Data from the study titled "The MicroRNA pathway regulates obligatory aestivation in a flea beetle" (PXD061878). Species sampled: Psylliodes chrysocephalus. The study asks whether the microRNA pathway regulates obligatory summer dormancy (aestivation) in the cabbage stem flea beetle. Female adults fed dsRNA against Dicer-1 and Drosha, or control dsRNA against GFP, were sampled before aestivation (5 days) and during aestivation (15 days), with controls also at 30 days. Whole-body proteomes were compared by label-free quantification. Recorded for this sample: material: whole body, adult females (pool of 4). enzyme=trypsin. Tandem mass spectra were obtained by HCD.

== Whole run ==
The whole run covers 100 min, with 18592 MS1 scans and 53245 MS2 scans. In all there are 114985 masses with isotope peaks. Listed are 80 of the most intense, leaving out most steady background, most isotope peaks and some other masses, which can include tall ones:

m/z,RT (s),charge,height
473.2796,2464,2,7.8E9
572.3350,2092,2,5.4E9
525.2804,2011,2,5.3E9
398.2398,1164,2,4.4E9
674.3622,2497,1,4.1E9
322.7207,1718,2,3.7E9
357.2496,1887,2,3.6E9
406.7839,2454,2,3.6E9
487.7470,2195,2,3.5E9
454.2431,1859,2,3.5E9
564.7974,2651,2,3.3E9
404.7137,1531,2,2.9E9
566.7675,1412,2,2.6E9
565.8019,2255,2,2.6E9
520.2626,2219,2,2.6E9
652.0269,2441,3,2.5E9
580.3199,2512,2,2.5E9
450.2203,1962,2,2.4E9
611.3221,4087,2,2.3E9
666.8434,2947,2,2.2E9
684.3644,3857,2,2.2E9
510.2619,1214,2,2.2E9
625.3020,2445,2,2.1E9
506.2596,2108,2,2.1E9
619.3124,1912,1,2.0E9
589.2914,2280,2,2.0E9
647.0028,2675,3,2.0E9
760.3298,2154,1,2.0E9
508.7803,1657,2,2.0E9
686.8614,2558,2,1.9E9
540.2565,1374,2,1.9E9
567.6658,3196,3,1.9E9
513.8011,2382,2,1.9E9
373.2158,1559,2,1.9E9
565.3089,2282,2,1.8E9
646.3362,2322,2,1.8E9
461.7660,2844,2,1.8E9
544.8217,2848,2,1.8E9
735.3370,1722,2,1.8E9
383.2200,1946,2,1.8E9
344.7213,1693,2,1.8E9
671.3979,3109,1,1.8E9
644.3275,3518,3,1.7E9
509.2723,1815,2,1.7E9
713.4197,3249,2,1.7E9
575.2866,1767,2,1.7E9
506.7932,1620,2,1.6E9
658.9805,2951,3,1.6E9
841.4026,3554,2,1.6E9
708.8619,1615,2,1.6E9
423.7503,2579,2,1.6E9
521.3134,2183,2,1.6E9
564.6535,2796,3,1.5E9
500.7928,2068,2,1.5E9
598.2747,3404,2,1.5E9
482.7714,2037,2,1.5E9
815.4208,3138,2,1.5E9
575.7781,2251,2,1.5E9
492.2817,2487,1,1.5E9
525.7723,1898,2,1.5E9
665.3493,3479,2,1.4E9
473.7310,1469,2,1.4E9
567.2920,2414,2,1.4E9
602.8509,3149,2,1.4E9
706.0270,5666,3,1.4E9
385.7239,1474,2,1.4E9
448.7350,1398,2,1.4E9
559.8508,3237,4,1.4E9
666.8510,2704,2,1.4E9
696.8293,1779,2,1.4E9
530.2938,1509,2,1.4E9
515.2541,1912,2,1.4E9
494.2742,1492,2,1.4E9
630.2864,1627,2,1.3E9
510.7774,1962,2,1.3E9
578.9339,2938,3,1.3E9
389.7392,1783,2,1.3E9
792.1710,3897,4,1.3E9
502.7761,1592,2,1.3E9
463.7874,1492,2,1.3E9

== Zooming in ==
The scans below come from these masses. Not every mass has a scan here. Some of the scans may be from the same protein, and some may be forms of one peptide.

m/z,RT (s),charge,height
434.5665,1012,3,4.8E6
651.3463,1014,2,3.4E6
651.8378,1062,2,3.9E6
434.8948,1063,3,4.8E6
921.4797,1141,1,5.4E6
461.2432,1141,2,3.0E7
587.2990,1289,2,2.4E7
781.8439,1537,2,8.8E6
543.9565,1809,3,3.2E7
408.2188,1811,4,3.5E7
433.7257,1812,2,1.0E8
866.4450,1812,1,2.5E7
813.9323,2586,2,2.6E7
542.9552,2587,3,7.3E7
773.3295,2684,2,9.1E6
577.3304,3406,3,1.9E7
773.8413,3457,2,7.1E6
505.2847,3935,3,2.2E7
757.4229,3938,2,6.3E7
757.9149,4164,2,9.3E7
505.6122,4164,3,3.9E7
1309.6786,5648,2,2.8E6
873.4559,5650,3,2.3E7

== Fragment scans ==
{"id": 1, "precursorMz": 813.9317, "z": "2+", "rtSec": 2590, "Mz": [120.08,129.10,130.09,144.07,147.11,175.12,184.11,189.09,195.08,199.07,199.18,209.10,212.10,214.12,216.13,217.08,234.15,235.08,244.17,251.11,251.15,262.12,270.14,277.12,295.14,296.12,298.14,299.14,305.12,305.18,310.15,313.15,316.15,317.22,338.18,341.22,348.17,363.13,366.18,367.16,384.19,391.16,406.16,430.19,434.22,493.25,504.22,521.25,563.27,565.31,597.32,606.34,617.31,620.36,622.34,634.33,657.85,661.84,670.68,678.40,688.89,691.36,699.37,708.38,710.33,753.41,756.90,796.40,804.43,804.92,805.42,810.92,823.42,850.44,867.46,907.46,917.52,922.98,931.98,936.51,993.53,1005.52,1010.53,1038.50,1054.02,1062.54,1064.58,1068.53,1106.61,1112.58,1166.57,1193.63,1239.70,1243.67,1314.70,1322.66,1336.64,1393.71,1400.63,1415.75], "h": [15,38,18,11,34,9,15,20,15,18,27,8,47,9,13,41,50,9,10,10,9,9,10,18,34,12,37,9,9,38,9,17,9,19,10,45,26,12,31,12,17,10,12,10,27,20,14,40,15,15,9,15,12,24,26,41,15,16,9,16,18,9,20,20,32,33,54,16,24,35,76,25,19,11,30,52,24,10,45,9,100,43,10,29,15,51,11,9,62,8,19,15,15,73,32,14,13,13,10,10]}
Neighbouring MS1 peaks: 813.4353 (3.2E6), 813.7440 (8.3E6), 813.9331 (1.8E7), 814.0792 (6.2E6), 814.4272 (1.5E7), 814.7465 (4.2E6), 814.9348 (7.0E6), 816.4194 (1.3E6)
Putative IDs:
1. NPTAHLGLIFEEASK, probability 99%
Protein: Very long-chain specific acyl-CoA dehydrogenase, mitochondrial (PSYICH_LOCUS4411, A0A9P0CMP5)
Labelled peaks: immonium F (120.08), y1-H2O (129.10), y1-NH3 (130.09), y1 (147.11), a2 (184.11), b2-NH3 (195.08), internal-AH (209.10), b2 (212.10), y2-H2O (216.13), y2 (234.15), internal-HL (251.15), internal-PTA (270.14), b3-H2O (295.14), b3-NH3 (296.12), y3 (305.18), internal-TAH (310.15), b3 (313.15), b4-H2O (366.18), b4-NH3 (367.16), b4 (384.19), internal-FEE (406.16), y4 (434.22), a5 (493.25), b5-NH3 (504.22), b5 (521.25), y5 (563.27), b11++ (597.32), a6 (606.34), b6-NH3 (617.31), y11++ (622.34), b6 (634.33), y12++ (657.85), b12++ (661.84), y13-H2O++ (699.37), y13++ (708.38), y6 (710.33), y14++ (756.90), b8 (804.43), parent-H2O++ (804.92), parent-NH3++ (805.42), y7 (823.42), b9 (917.52), y8 (936.51), y9 (993.53), b10 (1064.58), y10 (1106.61), b11 (1193.63), y11 (1243.67), y12 (1314.70), b12 (1322.66), b13 (1393.71), y13 (1415.75)

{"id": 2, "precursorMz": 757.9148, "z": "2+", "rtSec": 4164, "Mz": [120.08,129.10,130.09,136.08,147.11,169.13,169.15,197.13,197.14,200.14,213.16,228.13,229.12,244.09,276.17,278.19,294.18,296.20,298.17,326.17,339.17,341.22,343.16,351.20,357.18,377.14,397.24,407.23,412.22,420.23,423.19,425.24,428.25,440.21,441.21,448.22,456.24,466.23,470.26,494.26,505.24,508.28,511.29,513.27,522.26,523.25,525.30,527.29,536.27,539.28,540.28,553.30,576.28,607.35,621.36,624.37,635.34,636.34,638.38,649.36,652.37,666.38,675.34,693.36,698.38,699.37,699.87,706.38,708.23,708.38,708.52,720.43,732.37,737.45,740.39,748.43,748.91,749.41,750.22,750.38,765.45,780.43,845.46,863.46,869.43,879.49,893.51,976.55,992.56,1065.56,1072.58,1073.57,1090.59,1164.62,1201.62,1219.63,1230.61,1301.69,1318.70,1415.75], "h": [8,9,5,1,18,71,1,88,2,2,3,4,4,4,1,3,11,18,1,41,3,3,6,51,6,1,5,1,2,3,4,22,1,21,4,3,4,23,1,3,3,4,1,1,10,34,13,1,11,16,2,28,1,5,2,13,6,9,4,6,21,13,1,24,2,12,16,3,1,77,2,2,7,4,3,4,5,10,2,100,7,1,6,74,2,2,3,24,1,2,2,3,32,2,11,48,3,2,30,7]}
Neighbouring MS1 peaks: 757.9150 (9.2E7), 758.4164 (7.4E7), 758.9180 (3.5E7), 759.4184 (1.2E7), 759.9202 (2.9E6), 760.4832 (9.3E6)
Putative IDs:
1. VPVENLLGGLGN(deam)GFK, probability 99%
Protein: Very long-chain specific acyl-CoA dehydrogenase, mitochondrial (PSYICH_LOCUS4411, A0A9P0CMP5)
Labelled peaks: immonium F (120.08), y1-H2O (129.10), y1-NH3 (130.09), y1 (147.11), a2 (169.13), b2 (197.13), internal-NL-CO (200.14), internal-NL (228.13), internal-VE (229.12), internal-EN (244.09), y2-H2O (276.17), b3-H2O (278.19), y2 (294.18), b3 (296.20), internal-PVE (326.17), internal-ENL-H2O (339.17), internal-NLL (341.22), y3 (351.20), internal-ENL (357.18), internal-GN(deam)GF (377.14), a4 (397.24), b4-H2O (407.23), b4 (425.24), internal-PVEN (440.21), y4-H2O (448.22), internal-VENL (456.24), y4 (466.23), internal-ENLL (470.26), a5 (511.29), b5-NH3 (522.26), y5 (523.25), b5 (539.28), internal-PVENL (553.30), a6 (624.37), b6-NH3 (635.34), y6 (636.34), b6 (652.37), internal-PVENLL (666.38), y7 (693.36), y14-H2O++ (699.37), y14-NH3++ (699.87), y14++ (708.38), a7 (737.45), b7-NH3 (748.43), parent-H2O++ (748.91), parent-NH3++ (749.41), y8 (750.38), b7 (765.45), y9 (863.46), b9 (879.49), y10 (976.55), y11-NH3 (1073.57), y11 (1090.59), b12 (1164.62), y12-H2O (1201.62), y12 (1219.63), y13 (1318.70), y14 (1415.75)

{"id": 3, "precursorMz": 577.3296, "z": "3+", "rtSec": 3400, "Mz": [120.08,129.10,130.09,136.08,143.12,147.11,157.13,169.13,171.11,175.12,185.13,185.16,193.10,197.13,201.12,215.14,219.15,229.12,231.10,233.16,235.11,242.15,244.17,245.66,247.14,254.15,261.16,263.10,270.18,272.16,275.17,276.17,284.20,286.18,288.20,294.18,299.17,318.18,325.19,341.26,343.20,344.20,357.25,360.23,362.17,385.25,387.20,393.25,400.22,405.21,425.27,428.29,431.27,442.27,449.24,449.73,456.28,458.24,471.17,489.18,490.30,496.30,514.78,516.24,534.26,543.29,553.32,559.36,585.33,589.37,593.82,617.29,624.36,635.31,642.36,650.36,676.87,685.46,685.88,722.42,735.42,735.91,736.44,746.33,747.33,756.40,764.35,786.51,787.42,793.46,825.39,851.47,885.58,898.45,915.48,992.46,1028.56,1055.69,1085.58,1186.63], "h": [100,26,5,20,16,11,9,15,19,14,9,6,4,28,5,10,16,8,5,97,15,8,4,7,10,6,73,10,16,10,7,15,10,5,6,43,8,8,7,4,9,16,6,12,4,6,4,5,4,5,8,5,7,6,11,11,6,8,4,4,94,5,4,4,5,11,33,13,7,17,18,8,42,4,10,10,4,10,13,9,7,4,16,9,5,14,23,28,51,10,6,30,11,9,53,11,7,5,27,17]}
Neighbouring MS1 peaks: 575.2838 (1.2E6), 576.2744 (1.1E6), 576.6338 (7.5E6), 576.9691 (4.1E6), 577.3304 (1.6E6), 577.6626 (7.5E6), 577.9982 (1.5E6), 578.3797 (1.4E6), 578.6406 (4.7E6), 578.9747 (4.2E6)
Putative IDs:
1. LFVALTGIQYAGAHLR, probability 99%
Protein: Very long-chain specific acyl-CoA dehydrogenase, mitochondrial (PSYICH_LOCUS4411, A0A9P0CMP5)
Labelled peaks: immonium F (120.08), immonium Y (136.08), internal-VA-CO (143.12), internal-AL-CO (157.13), internal-VA (171.11), y1 (175.12), internal-AL (185.13), internal-LT-H2O (197.13), internal-LT (215.14), internal-FV-CO (219.15), a2 (233.16), internal-YA (235.11), internal-IQ (242.15), internal-FV (247.14), internal-LTG-H2O (254.15), b2 (261.16), internal-LTG (272.16), internal-VAL (284.20), internal-ALT (286.18), y2 (288.20), internal-GIQ (299.17), internal-FVA (318.18), internal-ALTG (343.20), b3 (360.23), internal-VALT (385.25), internal-TGIQ (400.22), internal-IQY (405.21), y3 (425.27), b4 (431.27), y8-NH3++ (449.73), y8++ (458.24), y4 (496.30), y9++ (514.78), y10++ (543.29), y5 (553.32), y11++ (593.82), y6 (624.36), y12++ (650.36), y13-H2O++ (676.87), y13++ (685.88), y7 (787.42), y8-NH3 (898.45), y8 (915.48), y9 (1028.56), y10 (1085.58), y11 (1186.63)

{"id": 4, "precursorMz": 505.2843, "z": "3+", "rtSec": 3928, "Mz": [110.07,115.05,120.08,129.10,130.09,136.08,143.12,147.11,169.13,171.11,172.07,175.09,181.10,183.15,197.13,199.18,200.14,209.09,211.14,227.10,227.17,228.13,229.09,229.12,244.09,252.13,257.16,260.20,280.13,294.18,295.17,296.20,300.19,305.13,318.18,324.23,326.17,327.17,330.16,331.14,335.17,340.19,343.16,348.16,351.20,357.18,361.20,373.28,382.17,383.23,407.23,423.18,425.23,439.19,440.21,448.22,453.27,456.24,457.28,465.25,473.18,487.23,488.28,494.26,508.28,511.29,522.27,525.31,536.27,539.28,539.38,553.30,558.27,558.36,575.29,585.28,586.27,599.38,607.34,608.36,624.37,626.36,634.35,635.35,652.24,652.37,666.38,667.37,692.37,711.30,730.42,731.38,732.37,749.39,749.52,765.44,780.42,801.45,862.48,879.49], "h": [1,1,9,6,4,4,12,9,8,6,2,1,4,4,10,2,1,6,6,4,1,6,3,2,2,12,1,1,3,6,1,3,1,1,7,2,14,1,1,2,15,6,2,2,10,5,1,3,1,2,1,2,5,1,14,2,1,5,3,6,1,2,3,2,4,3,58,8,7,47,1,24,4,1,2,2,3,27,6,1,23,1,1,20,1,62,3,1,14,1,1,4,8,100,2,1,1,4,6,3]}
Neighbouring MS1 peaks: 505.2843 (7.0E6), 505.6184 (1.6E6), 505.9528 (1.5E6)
Relative to scan 2, the neutral mass is about 0.98 Da lighter. The peaks in common include that scan's b2, b3, b5, b6, b9, y1, y2 and y3. Moved by the same mass: scan 2's y4 to 465.25, y5 to 522.27, y6 to 635.35, y7 to 692.37, y8 to 749.39.
Putative IDs:
1. VPVENLLGGLGNGFK, probability 99%
Protein: Very long-chain specific acyl-CoA dehydrogenase, mitochondrial (PSYICH_LOCUS4411, A0A9P0CMP5)
Labelled peaks: internal-GG (115.05), immonium F (120.08), y1-H2O (129.10), y1-NH3 (130.09), internal-LG-CO (143.12), y1 (147.11), a2 (169.13), internal-LG (171.11), internal-GN (172.07), b2 (197.13), internal-LL-CO (199.18), internal-NL-CO (200.14), internal-LL (227.17), internal-NL (228.13), internal-GNG (229.09), internal-VE (229.12), internal-EN (244.09), y2 (294.18), b3 (296.20), y6++ (318.18), internal-PVE (326.17), internal-VEN (343.16), y3 (351.20), internal-ENL (357.18), b4-H2O (407.23), internal-PVEN (440.21), y4-NH3 (448.22), internal-VENL (456.24), y4 (465.25), y10++ (488.28), a5 (511.29), y5 (522.27), b5 (539.28), internal-PVENL (553.30), a6 (624.37), b6-H2O (634.35), y6 (635.35), b6 (652.37), internal-PVENLL (666.38), y7 (692.37), y8-NH3 (732.37), y8 (749.39), y9 (862.48), b9 (879.49)

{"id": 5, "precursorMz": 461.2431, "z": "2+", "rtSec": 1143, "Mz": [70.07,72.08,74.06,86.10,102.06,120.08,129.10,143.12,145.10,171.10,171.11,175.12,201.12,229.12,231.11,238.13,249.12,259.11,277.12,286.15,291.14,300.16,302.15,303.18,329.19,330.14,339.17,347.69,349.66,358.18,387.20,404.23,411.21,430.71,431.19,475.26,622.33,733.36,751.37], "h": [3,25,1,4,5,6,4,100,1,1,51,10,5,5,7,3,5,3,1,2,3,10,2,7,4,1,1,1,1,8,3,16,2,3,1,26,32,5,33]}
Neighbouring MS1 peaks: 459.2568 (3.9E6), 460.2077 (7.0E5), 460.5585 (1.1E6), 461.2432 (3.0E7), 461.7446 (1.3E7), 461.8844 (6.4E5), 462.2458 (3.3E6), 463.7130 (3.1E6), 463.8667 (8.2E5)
Putative IDs:
1. AVEFATQR, probability 99%
Protein: Very long-chain specific acyl-CoA dehydrogenase, mitochondrial (PSYICH_LOCUS4411, A0A9P0CMP5)
Labelled peaks: immonium V (72.08), immonium T (74.06), immonium E (102.06), immonium F (120.08), a2 (143.12), b2 (171.11), y1 (175.12), internal-VE-CO (201.12), internal-VE (229.12), y4++ (238.13), internal-EF-CO (249.12), internal-EF-H2O (259.11), internal-EF (277.12), y2-NH3 (286.15), b3 (300.16), y2 (303.18), y3-NH3 (387.20), y3 (404.23), y4 (475.26), y5 (622.33), y6-H2O (733.36), y6 (751.37)

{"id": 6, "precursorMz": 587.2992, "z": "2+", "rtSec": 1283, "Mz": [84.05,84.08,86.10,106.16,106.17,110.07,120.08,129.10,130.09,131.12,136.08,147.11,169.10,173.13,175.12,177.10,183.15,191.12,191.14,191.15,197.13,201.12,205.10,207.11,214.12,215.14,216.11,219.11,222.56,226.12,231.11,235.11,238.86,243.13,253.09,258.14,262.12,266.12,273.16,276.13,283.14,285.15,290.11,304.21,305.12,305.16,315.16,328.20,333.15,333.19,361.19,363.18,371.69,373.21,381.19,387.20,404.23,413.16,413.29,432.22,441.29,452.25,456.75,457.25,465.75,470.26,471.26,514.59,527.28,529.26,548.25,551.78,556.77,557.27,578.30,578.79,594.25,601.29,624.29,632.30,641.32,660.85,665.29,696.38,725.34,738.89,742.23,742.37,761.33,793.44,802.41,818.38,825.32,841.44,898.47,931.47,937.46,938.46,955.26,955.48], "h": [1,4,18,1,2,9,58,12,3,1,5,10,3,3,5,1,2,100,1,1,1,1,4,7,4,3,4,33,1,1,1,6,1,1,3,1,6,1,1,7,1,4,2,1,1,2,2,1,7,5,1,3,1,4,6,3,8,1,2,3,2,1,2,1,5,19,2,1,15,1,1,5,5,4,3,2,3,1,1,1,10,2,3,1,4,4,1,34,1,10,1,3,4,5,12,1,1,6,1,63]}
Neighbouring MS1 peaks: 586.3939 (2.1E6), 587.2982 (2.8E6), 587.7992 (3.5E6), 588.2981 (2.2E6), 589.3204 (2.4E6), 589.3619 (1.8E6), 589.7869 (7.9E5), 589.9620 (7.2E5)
Putative IDs:
1. AFGGVTNGPPEK, probability 99%
Protein: Very long-chain specific acyl-CoA dehydrogenase, mitochondrial (PSYICH_LOCUS4411, A0A9P0CMP5)
Labelled peaks: immonium E-H2O (84.05), immonium K-NH3 (84.08), immonium F (120.08), y1-H2O (129.10), y1-NH3 (130.09), y1 (147.11), internal-VT-CO (173.13), internal-FG-CO (177.10), a2 (191.12), internal-VT (201.12), internal-FG (205.10), internal-GGV (214.12), b2 (219.11), y2-H2O (258.14), internal-FGG (262.12), b3 (276.13), a4 (305.16), internal-VTN (315.16), b4 (333.15), internal-FGGV (361.19), y7-NH3++ (363.18), y7++ (371.69), y3 (373.21), a5 (404.23), b5 (432.22), y4-H2O (452.25), y4 (470.26), y5 (527.28), y11++ (551.78), parent-H2O++ (578.30), parent-NH3++ (578.79), y6-NH3 (624.29), y6 (641.32), y7-NH3 (725.34), y7 (742.37), y8 (841.44), y9 (898.47), y10-H2O (937.46), y10-NH3 (938.46), y10 (955.48)

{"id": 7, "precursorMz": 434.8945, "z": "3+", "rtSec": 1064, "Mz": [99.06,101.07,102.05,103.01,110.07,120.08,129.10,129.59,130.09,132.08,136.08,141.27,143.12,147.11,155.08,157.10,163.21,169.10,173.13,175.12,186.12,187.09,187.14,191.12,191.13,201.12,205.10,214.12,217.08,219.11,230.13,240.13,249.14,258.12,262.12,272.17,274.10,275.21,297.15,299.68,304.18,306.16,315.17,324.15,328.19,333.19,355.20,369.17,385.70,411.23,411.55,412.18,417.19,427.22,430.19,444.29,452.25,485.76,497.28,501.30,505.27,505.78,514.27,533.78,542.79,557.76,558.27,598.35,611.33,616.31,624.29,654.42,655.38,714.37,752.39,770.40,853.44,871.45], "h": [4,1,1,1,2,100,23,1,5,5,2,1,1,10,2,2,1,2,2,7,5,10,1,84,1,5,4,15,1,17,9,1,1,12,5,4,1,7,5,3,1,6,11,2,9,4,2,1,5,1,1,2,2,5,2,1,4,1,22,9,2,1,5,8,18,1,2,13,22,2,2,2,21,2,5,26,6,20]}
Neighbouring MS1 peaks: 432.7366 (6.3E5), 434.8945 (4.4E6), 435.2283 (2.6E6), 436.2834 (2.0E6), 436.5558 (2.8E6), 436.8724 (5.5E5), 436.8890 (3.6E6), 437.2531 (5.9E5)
Compared with scan 6, this peptide measures about 129.08 Da heavier. Shared peaks include scan 6's b2 and y1. Moved by the same mass, divided by the ion's charge: that scan's y6 to 770.40 (y7 here), y7 to 871.45 (y8 here), y11++ to 616.31 (y12++ here).
Putative IDs:
1. AFGGVTN(deam)GPPEKK, probability 99%
Protein: Very long-chain specific acyl-CoA dehydrogenase, mitochondrial (PSYICH_LOCUS4411, A0A9P0CMP5)
Labelled peaks: immonium E (102.05), immonium F (120.08), y1-H2O (129.10), y2-NH3++ (129.59), y1-NH3 (130.09), y1 (147.11), internal-GP (155.08), internal-GV (157.10), internal-VT-CO (173.13), a2 (191.12), internal-VT (201.12), internal-FG (205.10), internal-GGV (214.12), internal-TN(deam) (217.08), b2 (219.11), b3-H2O (258.12), internal-FGG (262.12), internal-TN(deam)G (274.10), y2 (275.21), y5++ (299.68), internal-GGVT (315.17), internal-PPE (324.15), y6++ (328.19), internal-PEK (355.20), y7++ (385.70), y8-H2O++ (427.22), internal-PPEK (452.25), y9++ (485.76), y4 (501.30), y10-H2O++ (505.27), y10++ (514.27), y11-H2O++ (533.78), y11++ (542.79), y5 (598.35), y12++ (616.31), y6 (655.38), y7-H2O (752.39), y7 (770.40), y8-H2O (853.44), y8 (871.45)

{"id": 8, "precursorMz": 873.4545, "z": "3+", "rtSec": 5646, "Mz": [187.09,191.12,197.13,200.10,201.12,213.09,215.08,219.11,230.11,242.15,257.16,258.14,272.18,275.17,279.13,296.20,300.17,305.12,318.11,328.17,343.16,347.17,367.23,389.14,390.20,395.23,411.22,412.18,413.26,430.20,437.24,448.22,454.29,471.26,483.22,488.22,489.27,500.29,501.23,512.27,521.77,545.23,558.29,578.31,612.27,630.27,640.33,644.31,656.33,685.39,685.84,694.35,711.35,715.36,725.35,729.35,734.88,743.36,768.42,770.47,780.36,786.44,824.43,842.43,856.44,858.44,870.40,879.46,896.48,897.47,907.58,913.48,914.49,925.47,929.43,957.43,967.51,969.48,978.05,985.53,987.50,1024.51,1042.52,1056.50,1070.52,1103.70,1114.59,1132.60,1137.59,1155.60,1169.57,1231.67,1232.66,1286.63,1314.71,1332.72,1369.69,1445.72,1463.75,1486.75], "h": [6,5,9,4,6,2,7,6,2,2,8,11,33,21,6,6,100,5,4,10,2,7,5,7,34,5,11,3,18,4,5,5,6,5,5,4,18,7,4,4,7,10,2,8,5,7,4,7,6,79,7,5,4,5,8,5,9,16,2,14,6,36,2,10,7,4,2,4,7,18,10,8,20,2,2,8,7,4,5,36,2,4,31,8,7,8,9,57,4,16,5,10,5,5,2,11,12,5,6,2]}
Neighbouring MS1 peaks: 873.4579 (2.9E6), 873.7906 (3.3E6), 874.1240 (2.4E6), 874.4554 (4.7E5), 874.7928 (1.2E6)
Putative IDs:
1. IWISN(deam)GGLAEIMTVFAQTPVVDQK, probability 95%
Protein: Very long-chain specific acyl-CoA dehydrogenase, mitochondrial (PSYICH_LOCUS4411, A0A9P0CMP5)
Labelled peaks: y3-NH3++ (187.09), internal-FA-CO (191.12), internal-PV (197.13), internal-AQ (200.10), internal-IS (201.12), internal-FA (219.11), internal-QT (230.11), internal-GLA (242.15), y2-H2O (257.16), y2-NH3 (258.14), a2 (272.18), y2 (275.17), internal-PVV (296.20), b2 (300.17), internal-VDQ (343.16), internal-FAQ (347.17), y3 (390.20), internal-PVVD (411.22), b3 (413.26), internal-FAQT (448.22), y4-H2O (471.26), y4 (489.27), b4 (500.29), y10-NH3++ (558.29), y6 (685.39), b7-H2O (711.35), b7 (729.35), y7-H2O (768.42), y7 (786.44), b8-H2O (824.43), b8 (842.43), y8-H2O (896.48), y8-NH3 (897.47), b9 (913.48), y8 (914.49), y9-H2O (967.51), y9 (985.53), b10-H2O (1024.51), b10 (1042.52), y10-H2O (1114.59), y10 (1132.60), b11-H2O (1137.59), b11 (1155.60), y11 (1231.67), b12 (1286.63), y12-H2O (1314.71), y12 (1332.72), b13-H2O (1369.69), y13-H2O (1445.72), y13 (1463.75), b14 (1486.75)

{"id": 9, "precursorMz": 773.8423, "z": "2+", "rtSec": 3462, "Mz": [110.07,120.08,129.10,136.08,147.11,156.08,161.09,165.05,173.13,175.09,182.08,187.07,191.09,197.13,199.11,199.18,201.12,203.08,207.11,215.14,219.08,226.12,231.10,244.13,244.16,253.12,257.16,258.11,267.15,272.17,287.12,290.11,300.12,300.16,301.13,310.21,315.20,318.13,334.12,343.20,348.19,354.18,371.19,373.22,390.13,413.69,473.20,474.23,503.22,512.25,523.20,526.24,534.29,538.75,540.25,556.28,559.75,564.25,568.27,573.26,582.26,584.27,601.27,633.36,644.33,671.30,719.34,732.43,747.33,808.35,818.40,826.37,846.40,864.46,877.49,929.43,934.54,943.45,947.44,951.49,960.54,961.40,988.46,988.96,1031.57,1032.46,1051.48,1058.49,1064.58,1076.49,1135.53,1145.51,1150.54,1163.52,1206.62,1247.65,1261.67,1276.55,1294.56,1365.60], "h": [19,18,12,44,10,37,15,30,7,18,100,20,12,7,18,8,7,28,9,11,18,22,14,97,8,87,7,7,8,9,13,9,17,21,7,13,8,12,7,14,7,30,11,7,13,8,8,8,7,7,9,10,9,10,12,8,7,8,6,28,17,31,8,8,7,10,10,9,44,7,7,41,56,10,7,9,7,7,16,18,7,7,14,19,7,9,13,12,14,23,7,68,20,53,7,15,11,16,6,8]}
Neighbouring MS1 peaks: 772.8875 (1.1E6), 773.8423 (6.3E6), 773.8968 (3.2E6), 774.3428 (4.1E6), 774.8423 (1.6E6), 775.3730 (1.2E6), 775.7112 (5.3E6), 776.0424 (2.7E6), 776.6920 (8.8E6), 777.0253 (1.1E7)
Putative IDs:
1. MAMLHYVTESMAY, probability 99%
Protein: Very long-chain specific acyl-CoA dehydrogenase, mitochondrial (PSYICH_LOCUS4411, A0A9P0CMP5)
Labelled peaks: immonium H (110.07), immonium Y (136.08), internal-VT-CO (173.13), a2 (175.09), y1 (182.08), internal-SM-CO (191.09), internal-VT (201.12), b2 (203.08), internal-SM (219.08), internal-TE (231.10), y2 (253.12), internal-SMA (290.11), internal-TES-H2O (300.12), internal-HY (301.13), internal-TES (318.13), b3 (334.12), b9++ (538.75), a5 (556.28), b10-H2O++ (573.26), b10++ (582.26), b5 (584.27), a6 (719.34), b6 (747.33), a7 (818.40), b7 (846.40), b8-H2O (929.43), b8 (947.44), b9-H2O (1058.49), b9 (1076.49), a10 (1135.53), b10-H2O (1145.51), b10 (1163.52), b11-H2O (1276.55), b11 (1294.56), b12 (1365.60)

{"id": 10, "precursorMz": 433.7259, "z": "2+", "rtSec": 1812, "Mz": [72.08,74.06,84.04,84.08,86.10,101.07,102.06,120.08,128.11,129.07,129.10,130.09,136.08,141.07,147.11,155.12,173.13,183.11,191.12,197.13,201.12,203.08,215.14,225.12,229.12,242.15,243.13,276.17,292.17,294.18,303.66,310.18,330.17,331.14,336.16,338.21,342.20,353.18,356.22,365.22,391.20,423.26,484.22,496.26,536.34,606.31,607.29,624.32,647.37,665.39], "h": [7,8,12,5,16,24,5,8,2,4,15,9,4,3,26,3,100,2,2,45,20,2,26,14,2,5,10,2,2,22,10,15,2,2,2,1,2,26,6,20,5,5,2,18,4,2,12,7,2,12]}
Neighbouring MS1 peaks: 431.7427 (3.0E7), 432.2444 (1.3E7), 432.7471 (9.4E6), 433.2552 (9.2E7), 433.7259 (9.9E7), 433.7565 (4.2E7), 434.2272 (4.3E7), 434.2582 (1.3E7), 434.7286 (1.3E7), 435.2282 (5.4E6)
Putative IDs:
1. ELQMAFK, probability 99%
Protein: Very long-chain specific acyl-CoA dehydrogenase, mitochondrial (PSYICH_LOCUS4411, A0A9P0CMP5)
Labelled peaks: immonium E-H2O (84.04), immonium K-NH3 (84.08), immonium L/I (86.10), immonium Q (101.07), a1 (102.06), immonium F (120.08), y1-H2O (129.10), y1-NH3 (130.09), y1 (147.11), a2 (215.14), b2-H2O (225.12), b2 (243.13), y2-H2O (276.17), y2 (294.18), internal-QMA (331.14), b3-H2O (353.18), y3 (365.22), b4-H2O (484.22), y4 (496.26), y5-NH3 (607.29), y5 (624.32)
Further peaks fit a co-eluting peptide: TVELLYK, charge 2, m/z 433.26; its peaks: b2 (201.12), y2 (310.18), b3 (330.17), y3 (423.26), y4 (536.34), y5 (665.39)

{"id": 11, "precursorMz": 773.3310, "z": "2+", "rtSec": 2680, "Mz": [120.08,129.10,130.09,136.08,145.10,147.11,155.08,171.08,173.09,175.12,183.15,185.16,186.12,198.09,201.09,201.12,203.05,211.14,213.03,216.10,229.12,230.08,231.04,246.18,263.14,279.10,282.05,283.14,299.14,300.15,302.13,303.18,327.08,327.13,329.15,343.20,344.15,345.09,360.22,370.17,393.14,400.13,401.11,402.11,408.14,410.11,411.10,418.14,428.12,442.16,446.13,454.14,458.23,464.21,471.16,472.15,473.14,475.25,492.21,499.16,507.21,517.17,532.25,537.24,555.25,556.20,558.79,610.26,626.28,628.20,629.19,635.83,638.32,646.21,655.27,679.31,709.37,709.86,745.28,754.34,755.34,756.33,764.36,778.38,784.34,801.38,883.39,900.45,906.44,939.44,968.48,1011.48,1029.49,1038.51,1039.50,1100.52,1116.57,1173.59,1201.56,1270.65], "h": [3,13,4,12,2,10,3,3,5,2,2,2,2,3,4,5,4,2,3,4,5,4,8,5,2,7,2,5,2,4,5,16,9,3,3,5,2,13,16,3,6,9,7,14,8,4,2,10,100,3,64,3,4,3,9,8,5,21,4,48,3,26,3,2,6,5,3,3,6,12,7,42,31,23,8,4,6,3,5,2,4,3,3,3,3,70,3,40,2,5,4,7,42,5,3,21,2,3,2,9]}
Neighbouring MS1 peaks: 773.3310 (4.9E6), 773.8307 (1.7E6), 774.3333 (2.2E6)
Putative IDs:
1. C(pyrocam)SNTAEVYYDNVK, probability 75%
Protein: Very long-chain specific acyl-CoA dehydrogenase, mitochondrial (PSYICH_LOCUS4411, A0A9P0CMP5), if the peptide is right
Labelled peaks: y1-H2O (129.10), y1-NH3 (130.09), immonium Y (136.08), internal-TA-CO (145.10), y1 (147.11), internal-TA-H2O (155.08), internal-TA (173.09), internal-NT-H2O (198.09), internal-AE (201.09), internal-EV-CO (201.12), a2 (203.05), b2-H2O (213.03), internal-NT (216.10), internal-EV (229.12), internal-DN (230.08), b2 (231.04), y2 (246.18), internal-VY (263.14), internal-YD (279.10), internal-YY-CO (299.14), internal-AEV (300.15), internal-TAE (302.13), b3-H2O (327.08), internal-YY (327.13), internal-DNV (329.15), y3-NH3 (343.20), b3 (345.09), y3 (360.22), internal-YDN (393.14), a4 (418.14), b4-H2O (428.12), internal-YYD (442.16), b4 (446.13), y4-NH3 (458.23), y4 (475.25), internal-YDNV (492.21), b5-H2O (499.16), b5 (517.17), b6-H2O (628.20), b6-NH3 (629.19), y5 (638.32), b6 (646.21), b7 (745.28), y6 (801.38), y7 (900.45), y8-H2O (1011.48), y8 (1029.49), y9 (1100.52)

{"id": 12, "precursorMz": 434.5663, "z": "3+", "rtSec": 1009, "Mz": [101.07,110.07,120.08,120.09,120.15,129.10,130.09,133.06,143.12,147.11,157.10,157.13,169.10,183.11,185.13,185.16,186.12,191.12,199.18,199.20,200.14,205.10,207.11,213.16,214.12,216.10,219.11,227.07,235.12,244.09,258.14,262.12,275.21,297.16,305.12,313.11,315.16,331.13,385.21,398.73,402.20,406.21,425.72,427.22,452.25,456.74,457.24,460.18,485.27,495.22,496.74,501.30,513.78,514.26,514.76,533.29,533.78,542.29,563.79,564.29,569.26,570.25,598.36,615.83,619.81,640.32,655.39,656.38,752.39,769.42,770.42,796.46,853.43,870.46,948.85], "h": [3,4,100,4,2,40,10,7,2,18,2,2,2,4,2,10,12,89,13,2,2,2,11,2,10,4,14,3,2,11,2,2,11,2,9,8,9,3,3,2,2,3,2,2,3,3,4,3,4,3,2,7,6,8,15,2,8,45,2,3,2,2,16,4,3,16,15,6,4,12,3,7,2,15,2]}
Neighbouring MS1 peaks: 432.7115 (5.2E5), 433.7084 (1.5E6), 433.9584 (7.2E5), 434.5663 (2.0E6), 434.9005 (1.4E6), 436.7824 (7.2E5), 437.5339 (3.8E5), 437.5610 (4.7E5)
Relative to scan 7, the neutral mass is about 0.98 Da lighter. Shared peaks include scan 7's b2, y1, y2, y4 and y5. Shifted by that mass, divided by the ion's charge: scan 7's y7 to 769.42, y7++ to 385.21, y8 to 870.46, y9++ to 485.27, y10++ to 513.78.
Putative IDs:
1. AFGGVTNGPPEKK, probability 99%
Protein: Very long-chain specific acyl-CoA dehydrogenase, mitochondrial (PSYICH_LOCUS4411, A0A9P0CMP5)
Labelled peaks: immonium F (120.08), y1-H2O (129.10), y1-NH3 (130.09), y1 (147.11), internal-GV (157.10), a2 (191.12), internal-FG (205.10), internal-GGV (214.12), internal-TN (216.10), b2 (219.11), internal-EK (258.14), internal-FGG (262.12), y2 (275.21), internal-VTN-H2O (297.16), internal-VTN (315.16), y7++ (385.21), y8-NH3++ (427.22), internal-PPEK (452.25), y9++ (485.27), y4 (501.30), y10++ (513.78), y11-H2O++ (533.29), y11-NH3++ (533.78), y11++ (542.29), y5 (598.36), y12++ (615.83), y7-NH3 (752.39), y7 (769.42), y8-NH3 (853.43), y8 (870.46)

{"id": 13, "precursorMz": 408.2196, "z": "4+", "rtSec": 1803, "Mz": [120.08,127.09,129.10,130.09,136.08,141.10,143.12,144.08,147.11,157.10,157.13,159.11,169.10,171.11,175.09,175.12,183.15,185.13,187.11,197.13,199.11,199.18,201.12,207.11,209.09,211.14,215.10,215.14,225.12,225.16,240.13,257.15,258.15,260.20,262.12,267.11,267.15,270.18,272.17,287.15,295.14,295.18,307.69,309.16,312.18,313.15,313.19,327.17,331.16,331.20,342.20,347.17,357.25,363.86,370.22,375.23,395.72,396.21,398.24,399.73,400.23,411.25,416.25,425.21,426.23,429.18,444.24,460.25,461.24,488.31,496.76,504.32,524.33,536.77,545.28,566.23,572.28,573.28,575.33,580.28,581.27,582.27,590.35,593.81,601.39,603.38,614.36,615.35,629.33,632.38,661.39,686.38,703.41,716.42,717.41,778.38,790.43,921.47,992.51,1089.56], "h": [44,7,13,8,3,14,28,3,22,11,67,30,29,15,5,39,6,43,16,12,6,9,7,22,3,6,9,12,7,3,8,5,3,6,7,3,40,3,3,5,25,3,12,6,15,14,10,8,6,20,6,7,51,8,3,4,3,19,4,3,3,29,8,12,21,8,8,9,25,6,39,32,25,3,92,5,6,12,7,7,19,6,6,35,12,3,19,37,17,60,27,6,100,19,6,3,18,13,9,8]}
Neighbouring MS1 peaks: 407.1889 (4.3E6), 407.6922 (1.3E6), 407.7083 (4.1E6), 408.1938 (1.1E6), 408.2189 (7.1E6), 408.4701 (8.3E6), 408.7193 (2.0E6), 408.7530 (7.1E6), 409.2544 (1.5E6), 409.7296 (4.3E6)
Putative IDs:
1. VGLSSPPAMEHLVHR, probability 99%
Protein: Very long-chain specific acyl-CoA dehydrogenase, mitochondrial (PSYICH_LOCUS4411, A0A9P0CMP5)
Labelled peaks: a2 (129.10), b2 (157.10), y1 (175.12), internal-GLS-H2O (240.13), internal-GLS (258.15), b3 (270.18), y2 (312.18), y5++ (331.20), y9+++ (363.86), y6++ (395.72), y10+++ (396.21), y3 (411.25), a5 (416.25), internal-PAME (429.18), b5 (444.24), y7++ (461.24), y8++ (496.76), y4 (524.33), y9-NH3++ (536.77), y9++ (545.28), y10++ (593.81), y5 (661.39), y6 (790.43), y7 (921.47), y8 (992.51), y9 (1089.56)
Further peaks fit a co-eluting peptide: VDLLVEK, charge 2, m/z 408.25; its peaks: y1 (147.11), b2 (215.10), y3 (375.23), y4 (488.31), y5 (601.39), y6 (716.42)

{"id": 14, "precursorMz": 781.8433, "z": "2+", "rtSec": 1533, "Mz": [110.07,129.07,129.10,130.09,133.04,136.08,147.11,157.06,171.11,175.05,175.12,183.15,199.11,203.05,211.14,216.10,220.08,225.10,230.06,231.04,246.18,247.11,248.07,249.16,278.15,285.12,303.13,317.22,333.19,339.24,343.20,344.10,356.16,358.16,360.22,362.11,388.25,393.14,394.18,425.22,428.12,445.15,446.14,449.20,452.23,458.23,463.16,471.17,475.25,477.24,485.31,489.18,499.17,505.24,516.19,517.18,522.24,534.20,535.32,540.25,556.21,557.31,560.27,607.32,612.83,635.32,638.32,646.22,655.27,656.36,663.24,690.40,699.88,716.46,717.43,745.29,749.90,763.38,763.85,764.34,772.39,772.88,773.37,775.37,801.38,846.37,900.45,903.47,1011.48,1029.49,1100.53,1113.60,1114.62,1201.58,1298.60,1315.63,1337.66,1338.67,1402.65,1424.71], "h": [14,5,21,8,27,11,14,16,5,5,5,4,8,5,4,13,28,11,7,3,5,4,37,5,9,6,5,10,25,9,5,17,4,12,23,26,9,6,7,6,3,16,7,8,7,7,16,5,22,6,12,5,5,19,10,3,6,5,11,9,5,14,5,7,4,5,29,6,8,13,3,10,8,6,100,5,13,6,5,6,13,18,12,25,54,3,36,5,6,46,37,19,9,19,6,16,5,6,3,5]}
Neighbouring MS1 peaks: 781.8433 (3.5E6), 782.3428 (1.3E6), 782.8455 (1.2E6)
Putative IDs:
1. C(cam)SNTAEVYYDNVK, probability 99%
Protein: Very long-chain specific acyl-CoA dehydrogenase, mitochondrial (PSYICH_LOCUS4411, A0A9P0CMP5)
Labelled peaks: y1-H2O (129.10), y1-NH3 (130.09), a1 (133.04), immonium Y (136.08), y1 (147.11), internal-NT (216.10), a2 (220.08), b2-H2O (230.06), y2 (246.18), b2 (248.07), internal-SNT-H2O (285.12), internal-SNT (303.13), y3-NH3 (343.20), b3-H2O (344.10), y3 (360.22), b3 (362.11), internal-YDN (393.14), b4-H2O (445.15), b4-NH3 (446.14), b4 (463.16), y4 (475.25), b5-H2O (516.19), b5-NH3 (517.18), b5 (534.20), internal-YYDN (556.21), y5 (638.32), b6-NH3 (646.22), b6 (663.24), b7-NH3 (745.29), y6 (801.38), y7 (900.45), y8-H2O (1011.48), y8 (1029.49), y9 (1100.53), y10 (1201.58), y11-NH3 (1298.60), y11 (1315.63), y12 (1402.65)

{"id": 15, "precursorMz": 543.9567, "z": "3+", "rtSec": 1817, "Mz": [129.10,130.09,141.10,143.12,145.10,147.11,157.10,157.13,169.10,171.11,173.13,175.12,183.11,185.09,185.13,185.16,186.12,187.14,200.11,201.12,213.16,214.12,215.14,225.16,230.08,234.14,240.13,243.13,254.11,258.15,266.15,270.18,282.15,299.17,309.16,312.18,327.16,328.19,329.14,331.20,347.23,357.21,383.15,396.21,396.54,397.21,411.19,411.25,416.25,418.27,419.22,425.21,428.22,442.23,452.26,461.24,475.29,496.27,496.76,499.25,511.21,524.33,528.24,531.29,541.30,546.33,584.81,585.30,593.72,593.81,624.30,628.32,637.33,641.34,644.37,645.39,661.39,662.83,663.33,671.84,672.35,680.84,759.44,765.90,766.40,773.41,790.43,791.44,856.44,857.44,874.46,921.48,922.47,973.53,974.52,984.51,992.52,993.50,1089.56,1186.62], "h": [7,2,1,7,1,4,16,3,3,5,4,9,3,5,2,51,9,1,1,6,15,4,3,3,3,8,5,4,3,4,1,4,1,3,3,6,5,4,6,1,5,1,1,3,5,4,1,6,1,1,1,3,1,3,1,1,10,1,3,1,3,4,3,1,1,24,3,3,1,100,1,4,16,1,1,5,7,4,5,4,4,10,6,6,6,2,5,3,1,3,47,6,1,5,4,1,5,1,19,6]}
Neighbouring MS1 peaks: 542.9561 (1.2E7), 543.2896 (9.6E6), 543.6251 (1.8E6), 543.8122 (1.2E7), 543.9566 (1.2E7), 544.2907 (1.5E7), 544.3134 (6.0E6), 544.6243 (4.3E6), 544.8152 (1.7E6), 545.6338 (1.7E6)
Same neutral mass as scan 13, at another charge and at about the same time. Recurring here: that scan's y5++, y6, y7, y7++, y8, y8++, y9 and y10++.
Putative IDs:
1. VGLSSPPAMEHLVHR, probability 99%
Protein: Very long-chain specific acyl-CoA dehydrogenase, mitochondrial (PSYICH_LOCUS4411, A0A9P0CMP5)
Labelled peaks: a2 (129.10), internal-PA-CO (141.10), internal-GL-CO (143.12), b2 (157.10), internal-PA (169.10), internal-GL (171.11), internal-LS-CO (173.13), y1 (175.12), internal-LS-H2O (183.11), internal-SP (185.09), internal-LV-CO (185.16), internal-LS (201.12), internal-LV (213.16), internal-GLS-H2O (240.13), internal-GLS (258.15), internal-PPA (266.15), b3 (270.18), internal-SPP (282.15), y2 (312.18), y5++ (331.20), b4 (357.21), y3 (411.25), y7++ (461.24), y8++ (496.76), y4 (524.33), b6 (541.30), y10-H2O++ (584.81), y10-NH3++ (585.30), y10++ (593.81), y11-H2O++ (628.32), y11++ (637.33), y5-NH3 (644.37), y5 (661.39), y12-H2O++ (671.84), y12-H2O++ isotope (672.35), y12++ (680.84), y14++ (765.90), y14++ isotope (766.40), y6-NH3 (773.41), y6 (790.43), y7 (921.48), y8 (992.52), y9 (1089.56), y10 (1186.62)

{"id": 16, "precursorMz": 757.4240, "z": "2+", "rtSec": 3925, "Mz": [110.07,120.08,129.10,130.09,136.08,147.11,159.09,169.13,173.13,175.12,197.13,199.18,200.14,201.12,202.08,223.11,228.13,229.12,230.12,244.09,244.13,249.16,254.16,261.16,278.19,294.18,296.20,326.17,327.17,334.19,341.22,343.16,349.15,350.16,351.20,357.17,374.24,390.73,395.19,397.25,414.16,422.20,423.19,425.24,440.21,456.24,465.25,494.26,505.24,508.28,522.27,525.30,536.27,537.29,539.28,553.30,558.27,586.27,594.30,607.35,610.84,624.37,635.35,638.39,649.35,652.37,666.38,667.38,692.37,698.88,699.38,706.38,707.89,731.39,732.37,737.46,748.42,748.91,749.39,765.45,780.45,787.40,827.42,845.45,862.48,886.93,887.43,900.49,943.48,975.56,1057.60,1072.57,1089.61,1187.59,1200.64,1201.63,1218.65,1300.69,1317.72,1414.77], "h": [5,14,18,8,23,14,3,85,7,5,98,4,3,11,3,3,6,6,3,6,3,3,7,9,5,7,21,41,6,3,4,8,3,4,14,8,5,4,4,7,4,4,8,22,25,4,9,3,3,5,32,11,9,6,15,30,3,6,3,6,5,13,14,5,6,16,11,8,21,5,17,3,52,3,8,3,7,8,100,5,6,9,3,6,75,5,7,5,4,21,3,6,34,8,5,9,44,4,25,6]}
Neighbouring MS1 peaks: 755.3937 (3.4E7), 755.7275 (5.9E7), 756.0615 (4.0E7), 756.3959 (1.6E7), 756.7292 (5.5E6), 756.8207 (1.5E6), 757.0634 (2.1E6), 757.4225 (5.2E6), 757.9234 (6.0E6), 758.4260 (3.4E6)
Same neutral mass as scan 4, in a different charge state and at about the same time. Recurring here: scan 4's y2, y3, y4, y5, y6, y7, y8 and y9.
Putative IDs:
1. VPVENLLGGLGNGFK, probability 99%
Protein: Very long-chain specific acyl-CoA dehydrogenase, mitochondrial (PSYICH_LOCUS4411, A0A9P0CMP5)
Labelled peaks: immonium F (120.08), y1-H2O (129.10), y1-NH3 (130.09), y1 (147.11), a2 (169.13), b2 (197.13), internal-NL-CO (200.14), internal-VE-CO (201.12), internal-NL (228.13), internal-VE (229.12), internal-EN (244.09), b3-H2O (278.19), y2 (294.18), b3 (296.20), internal-PVE (326.17), internal-NLL (341.22), internal-VEN (343.16), y3 (351.20), internal-ENL (357.17), a4 (397.25), b4 (425.24), internal-PVEN (440.21), y4 (465.25), y5-NH3 (505.24), y5 (522.27), b5 (539.28), internal-PVENL (553.30), a6 (624.37), y6 (635.35), b6 (652.37), internal-PVENLL (666.38), y7 (692.37), y14-H2O++ (698.88), y14-NH3++ (699.38), y14++ (707.89), y8-NH3 (732.37), a7 (737.46), parent-H2O++ (748.42), parent-NH3++ (748.91), y8 (749.39), b7 (765.45), y9-NH3 (845.45), y9 (862.48), y10 (975.56), y11-NH3 (1072.57), y11 (1089.61), y12-H2O (1200.64), y12-NH3 (1201.63), y12 (1218.65), y13-NH3 (1300.69), y13 (1317.72), y14 (1414.77)

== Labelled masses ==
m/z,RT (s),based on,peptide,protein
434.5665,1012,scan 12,AFGGVTNGPPEKK,"Very long-chain specific acyl-CoA dehydrogenase, mitochondrial (A0A9P0CMP5)"
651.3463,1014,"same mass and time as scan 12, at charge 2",AFGGVTNGPPEKK,"Very long-chain specific acyl-CoA dehydrogenase, mitochondrial (A0A9P0CMP5)"
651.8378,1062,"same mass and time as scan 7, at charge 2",AFGGVTN(deam)GPPEKK,"Very long-chain specific acyl-CoA dehydrogenase, mitochondrial (A0A9P0CMP5)"
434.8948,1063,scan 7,AFGGVTN(deam)GPPEKK,"Very long-chain specific acyl-CoA dehydrogenase, mitochondrial (A0A9P0CMP5)"
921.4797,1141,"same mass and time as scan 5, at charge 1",AVEFATQR,"Very long-chain specific acyl-CoA dehydrogenase, mitochondrial (A0A9P0CMP5)"
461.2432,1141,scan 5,AVEFATQR,"Very long-chain specific acyl-CoA dehydrogenase, mitochondrial (A0A9P0CMP5)"
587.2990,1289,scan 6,AFGGVTNGPPEK,"Very long-chain specific acyl-CoA dehydrogenase, mitochondrial (A0A9P0CMP5)"
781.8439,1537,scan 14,C(cam)SNTAEVYYDNVK,"Very long-chain specific acyl-CoA dehydrogenase, mitochondrial (A0A9P0CMP5)"
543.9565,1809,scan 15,VGLSSPPAMEHLVHR,"Very long-chain specific acyl-CoA dehydrogenase, mitochondrial (A0A9P0CMP5)"
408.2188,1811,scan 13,VGLSSPPAMEHLVHR,"Very long-chain specific acyl-CoA dehydrogenase, mitochondrial (A0A9P0CMP5)"
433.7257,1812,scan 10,ELQMAFK,"Very long-chain specific acyl-CoA dehydrogenase, mitochondrial (A0A9P0CMP5)"
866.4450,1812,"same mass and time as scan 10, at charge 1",ELQMAFK,"Very long-chain specific acyl-CoA dehydrogenase, mitochondrial (A0A9P0CMP5)"
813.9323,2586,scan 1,NPTAHLGLIFEEASK,"Very long-chain specific acyl-CoA dehydrogenase, mitochondrial (A0A9P0CMP5)"
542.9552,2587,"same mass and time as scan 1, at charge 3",NPTAHLGLIFEEASK,"Very long-chain specific acyl-CoA dehydrogenase, mitochondrial (A0A9P0CMP5)"
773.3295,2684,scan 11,C(pyrocam)SNTAEVYYDNVK (uncertain),"Very long-chain specific acyl-CoA dehydrogenase, mitochondrial (A0A9P0CMP5), if the peptide is right"
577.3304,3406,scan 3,LFVALTGIQYAGAHLR,"Very long-chain specific acyl-CoA dehydrogenase, mitochondrial (A0A9P0CMP5)"
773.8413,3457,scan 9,MAMLHYVTESMAY,"Very long-chain specific acyl-CoA dehydrogenase, mitochondrial (A0A9P0CMP5)"
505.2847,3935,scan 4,VPVENLLGGLGNGFK,"Very long-chain specific acyl-CoA dehydrogenase, mitochondrial (A0A9P0CMP5)"
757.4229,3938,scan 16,VPVENLLGGLGNGFK,"Very long-chain specific acyl-CoA dehydrogenase, mitochondrial (A0A9P0CMP5)"
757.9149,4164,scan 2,VPVENLLGGLGN(deam)GFK,"Very long-chain specific acyl-CoA dehydrogenase, mitochondrial (A0A9P0CMP5)"
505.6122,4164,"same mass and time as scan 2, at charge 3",VPVENLLGGLGN(deam)GFK,"Very long-chain specific acyl-CoA dehydrogenase, mitochondrial (A0A9P0CMP5)"
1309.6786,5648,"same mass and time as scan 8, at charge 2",IWISN(deam)GGLAEIMTVFAQTPVVDQK,"Very long-chain specific acyl-CoA dehydrogenase, mitochondrial (A0A9P0CMP5)"
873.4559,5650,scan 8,IWISN(deam)GGLAEIMTVFAQTPVVDQK,"Very long-chain specific acyl-CoA dehydrogenase, mitochondrial (A0A9P0CMP5)"

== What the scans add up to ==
- Scans 1, 2, 3, 4, 5, 6, 7, 8, 9, 10, 12, 13, 14, 15 and 16: 11 peptides of Very long-chain specific acyl-CoA dehydrogenase, mitochondrial (PSYICH_LOCUS4411, A0A9P0CMP5). These scans cover residues 224-247, 263-275, 280-307, 335-342, 362-374, 446-483 and 489-503 of its 630 residues. Scan 11 may belong here too.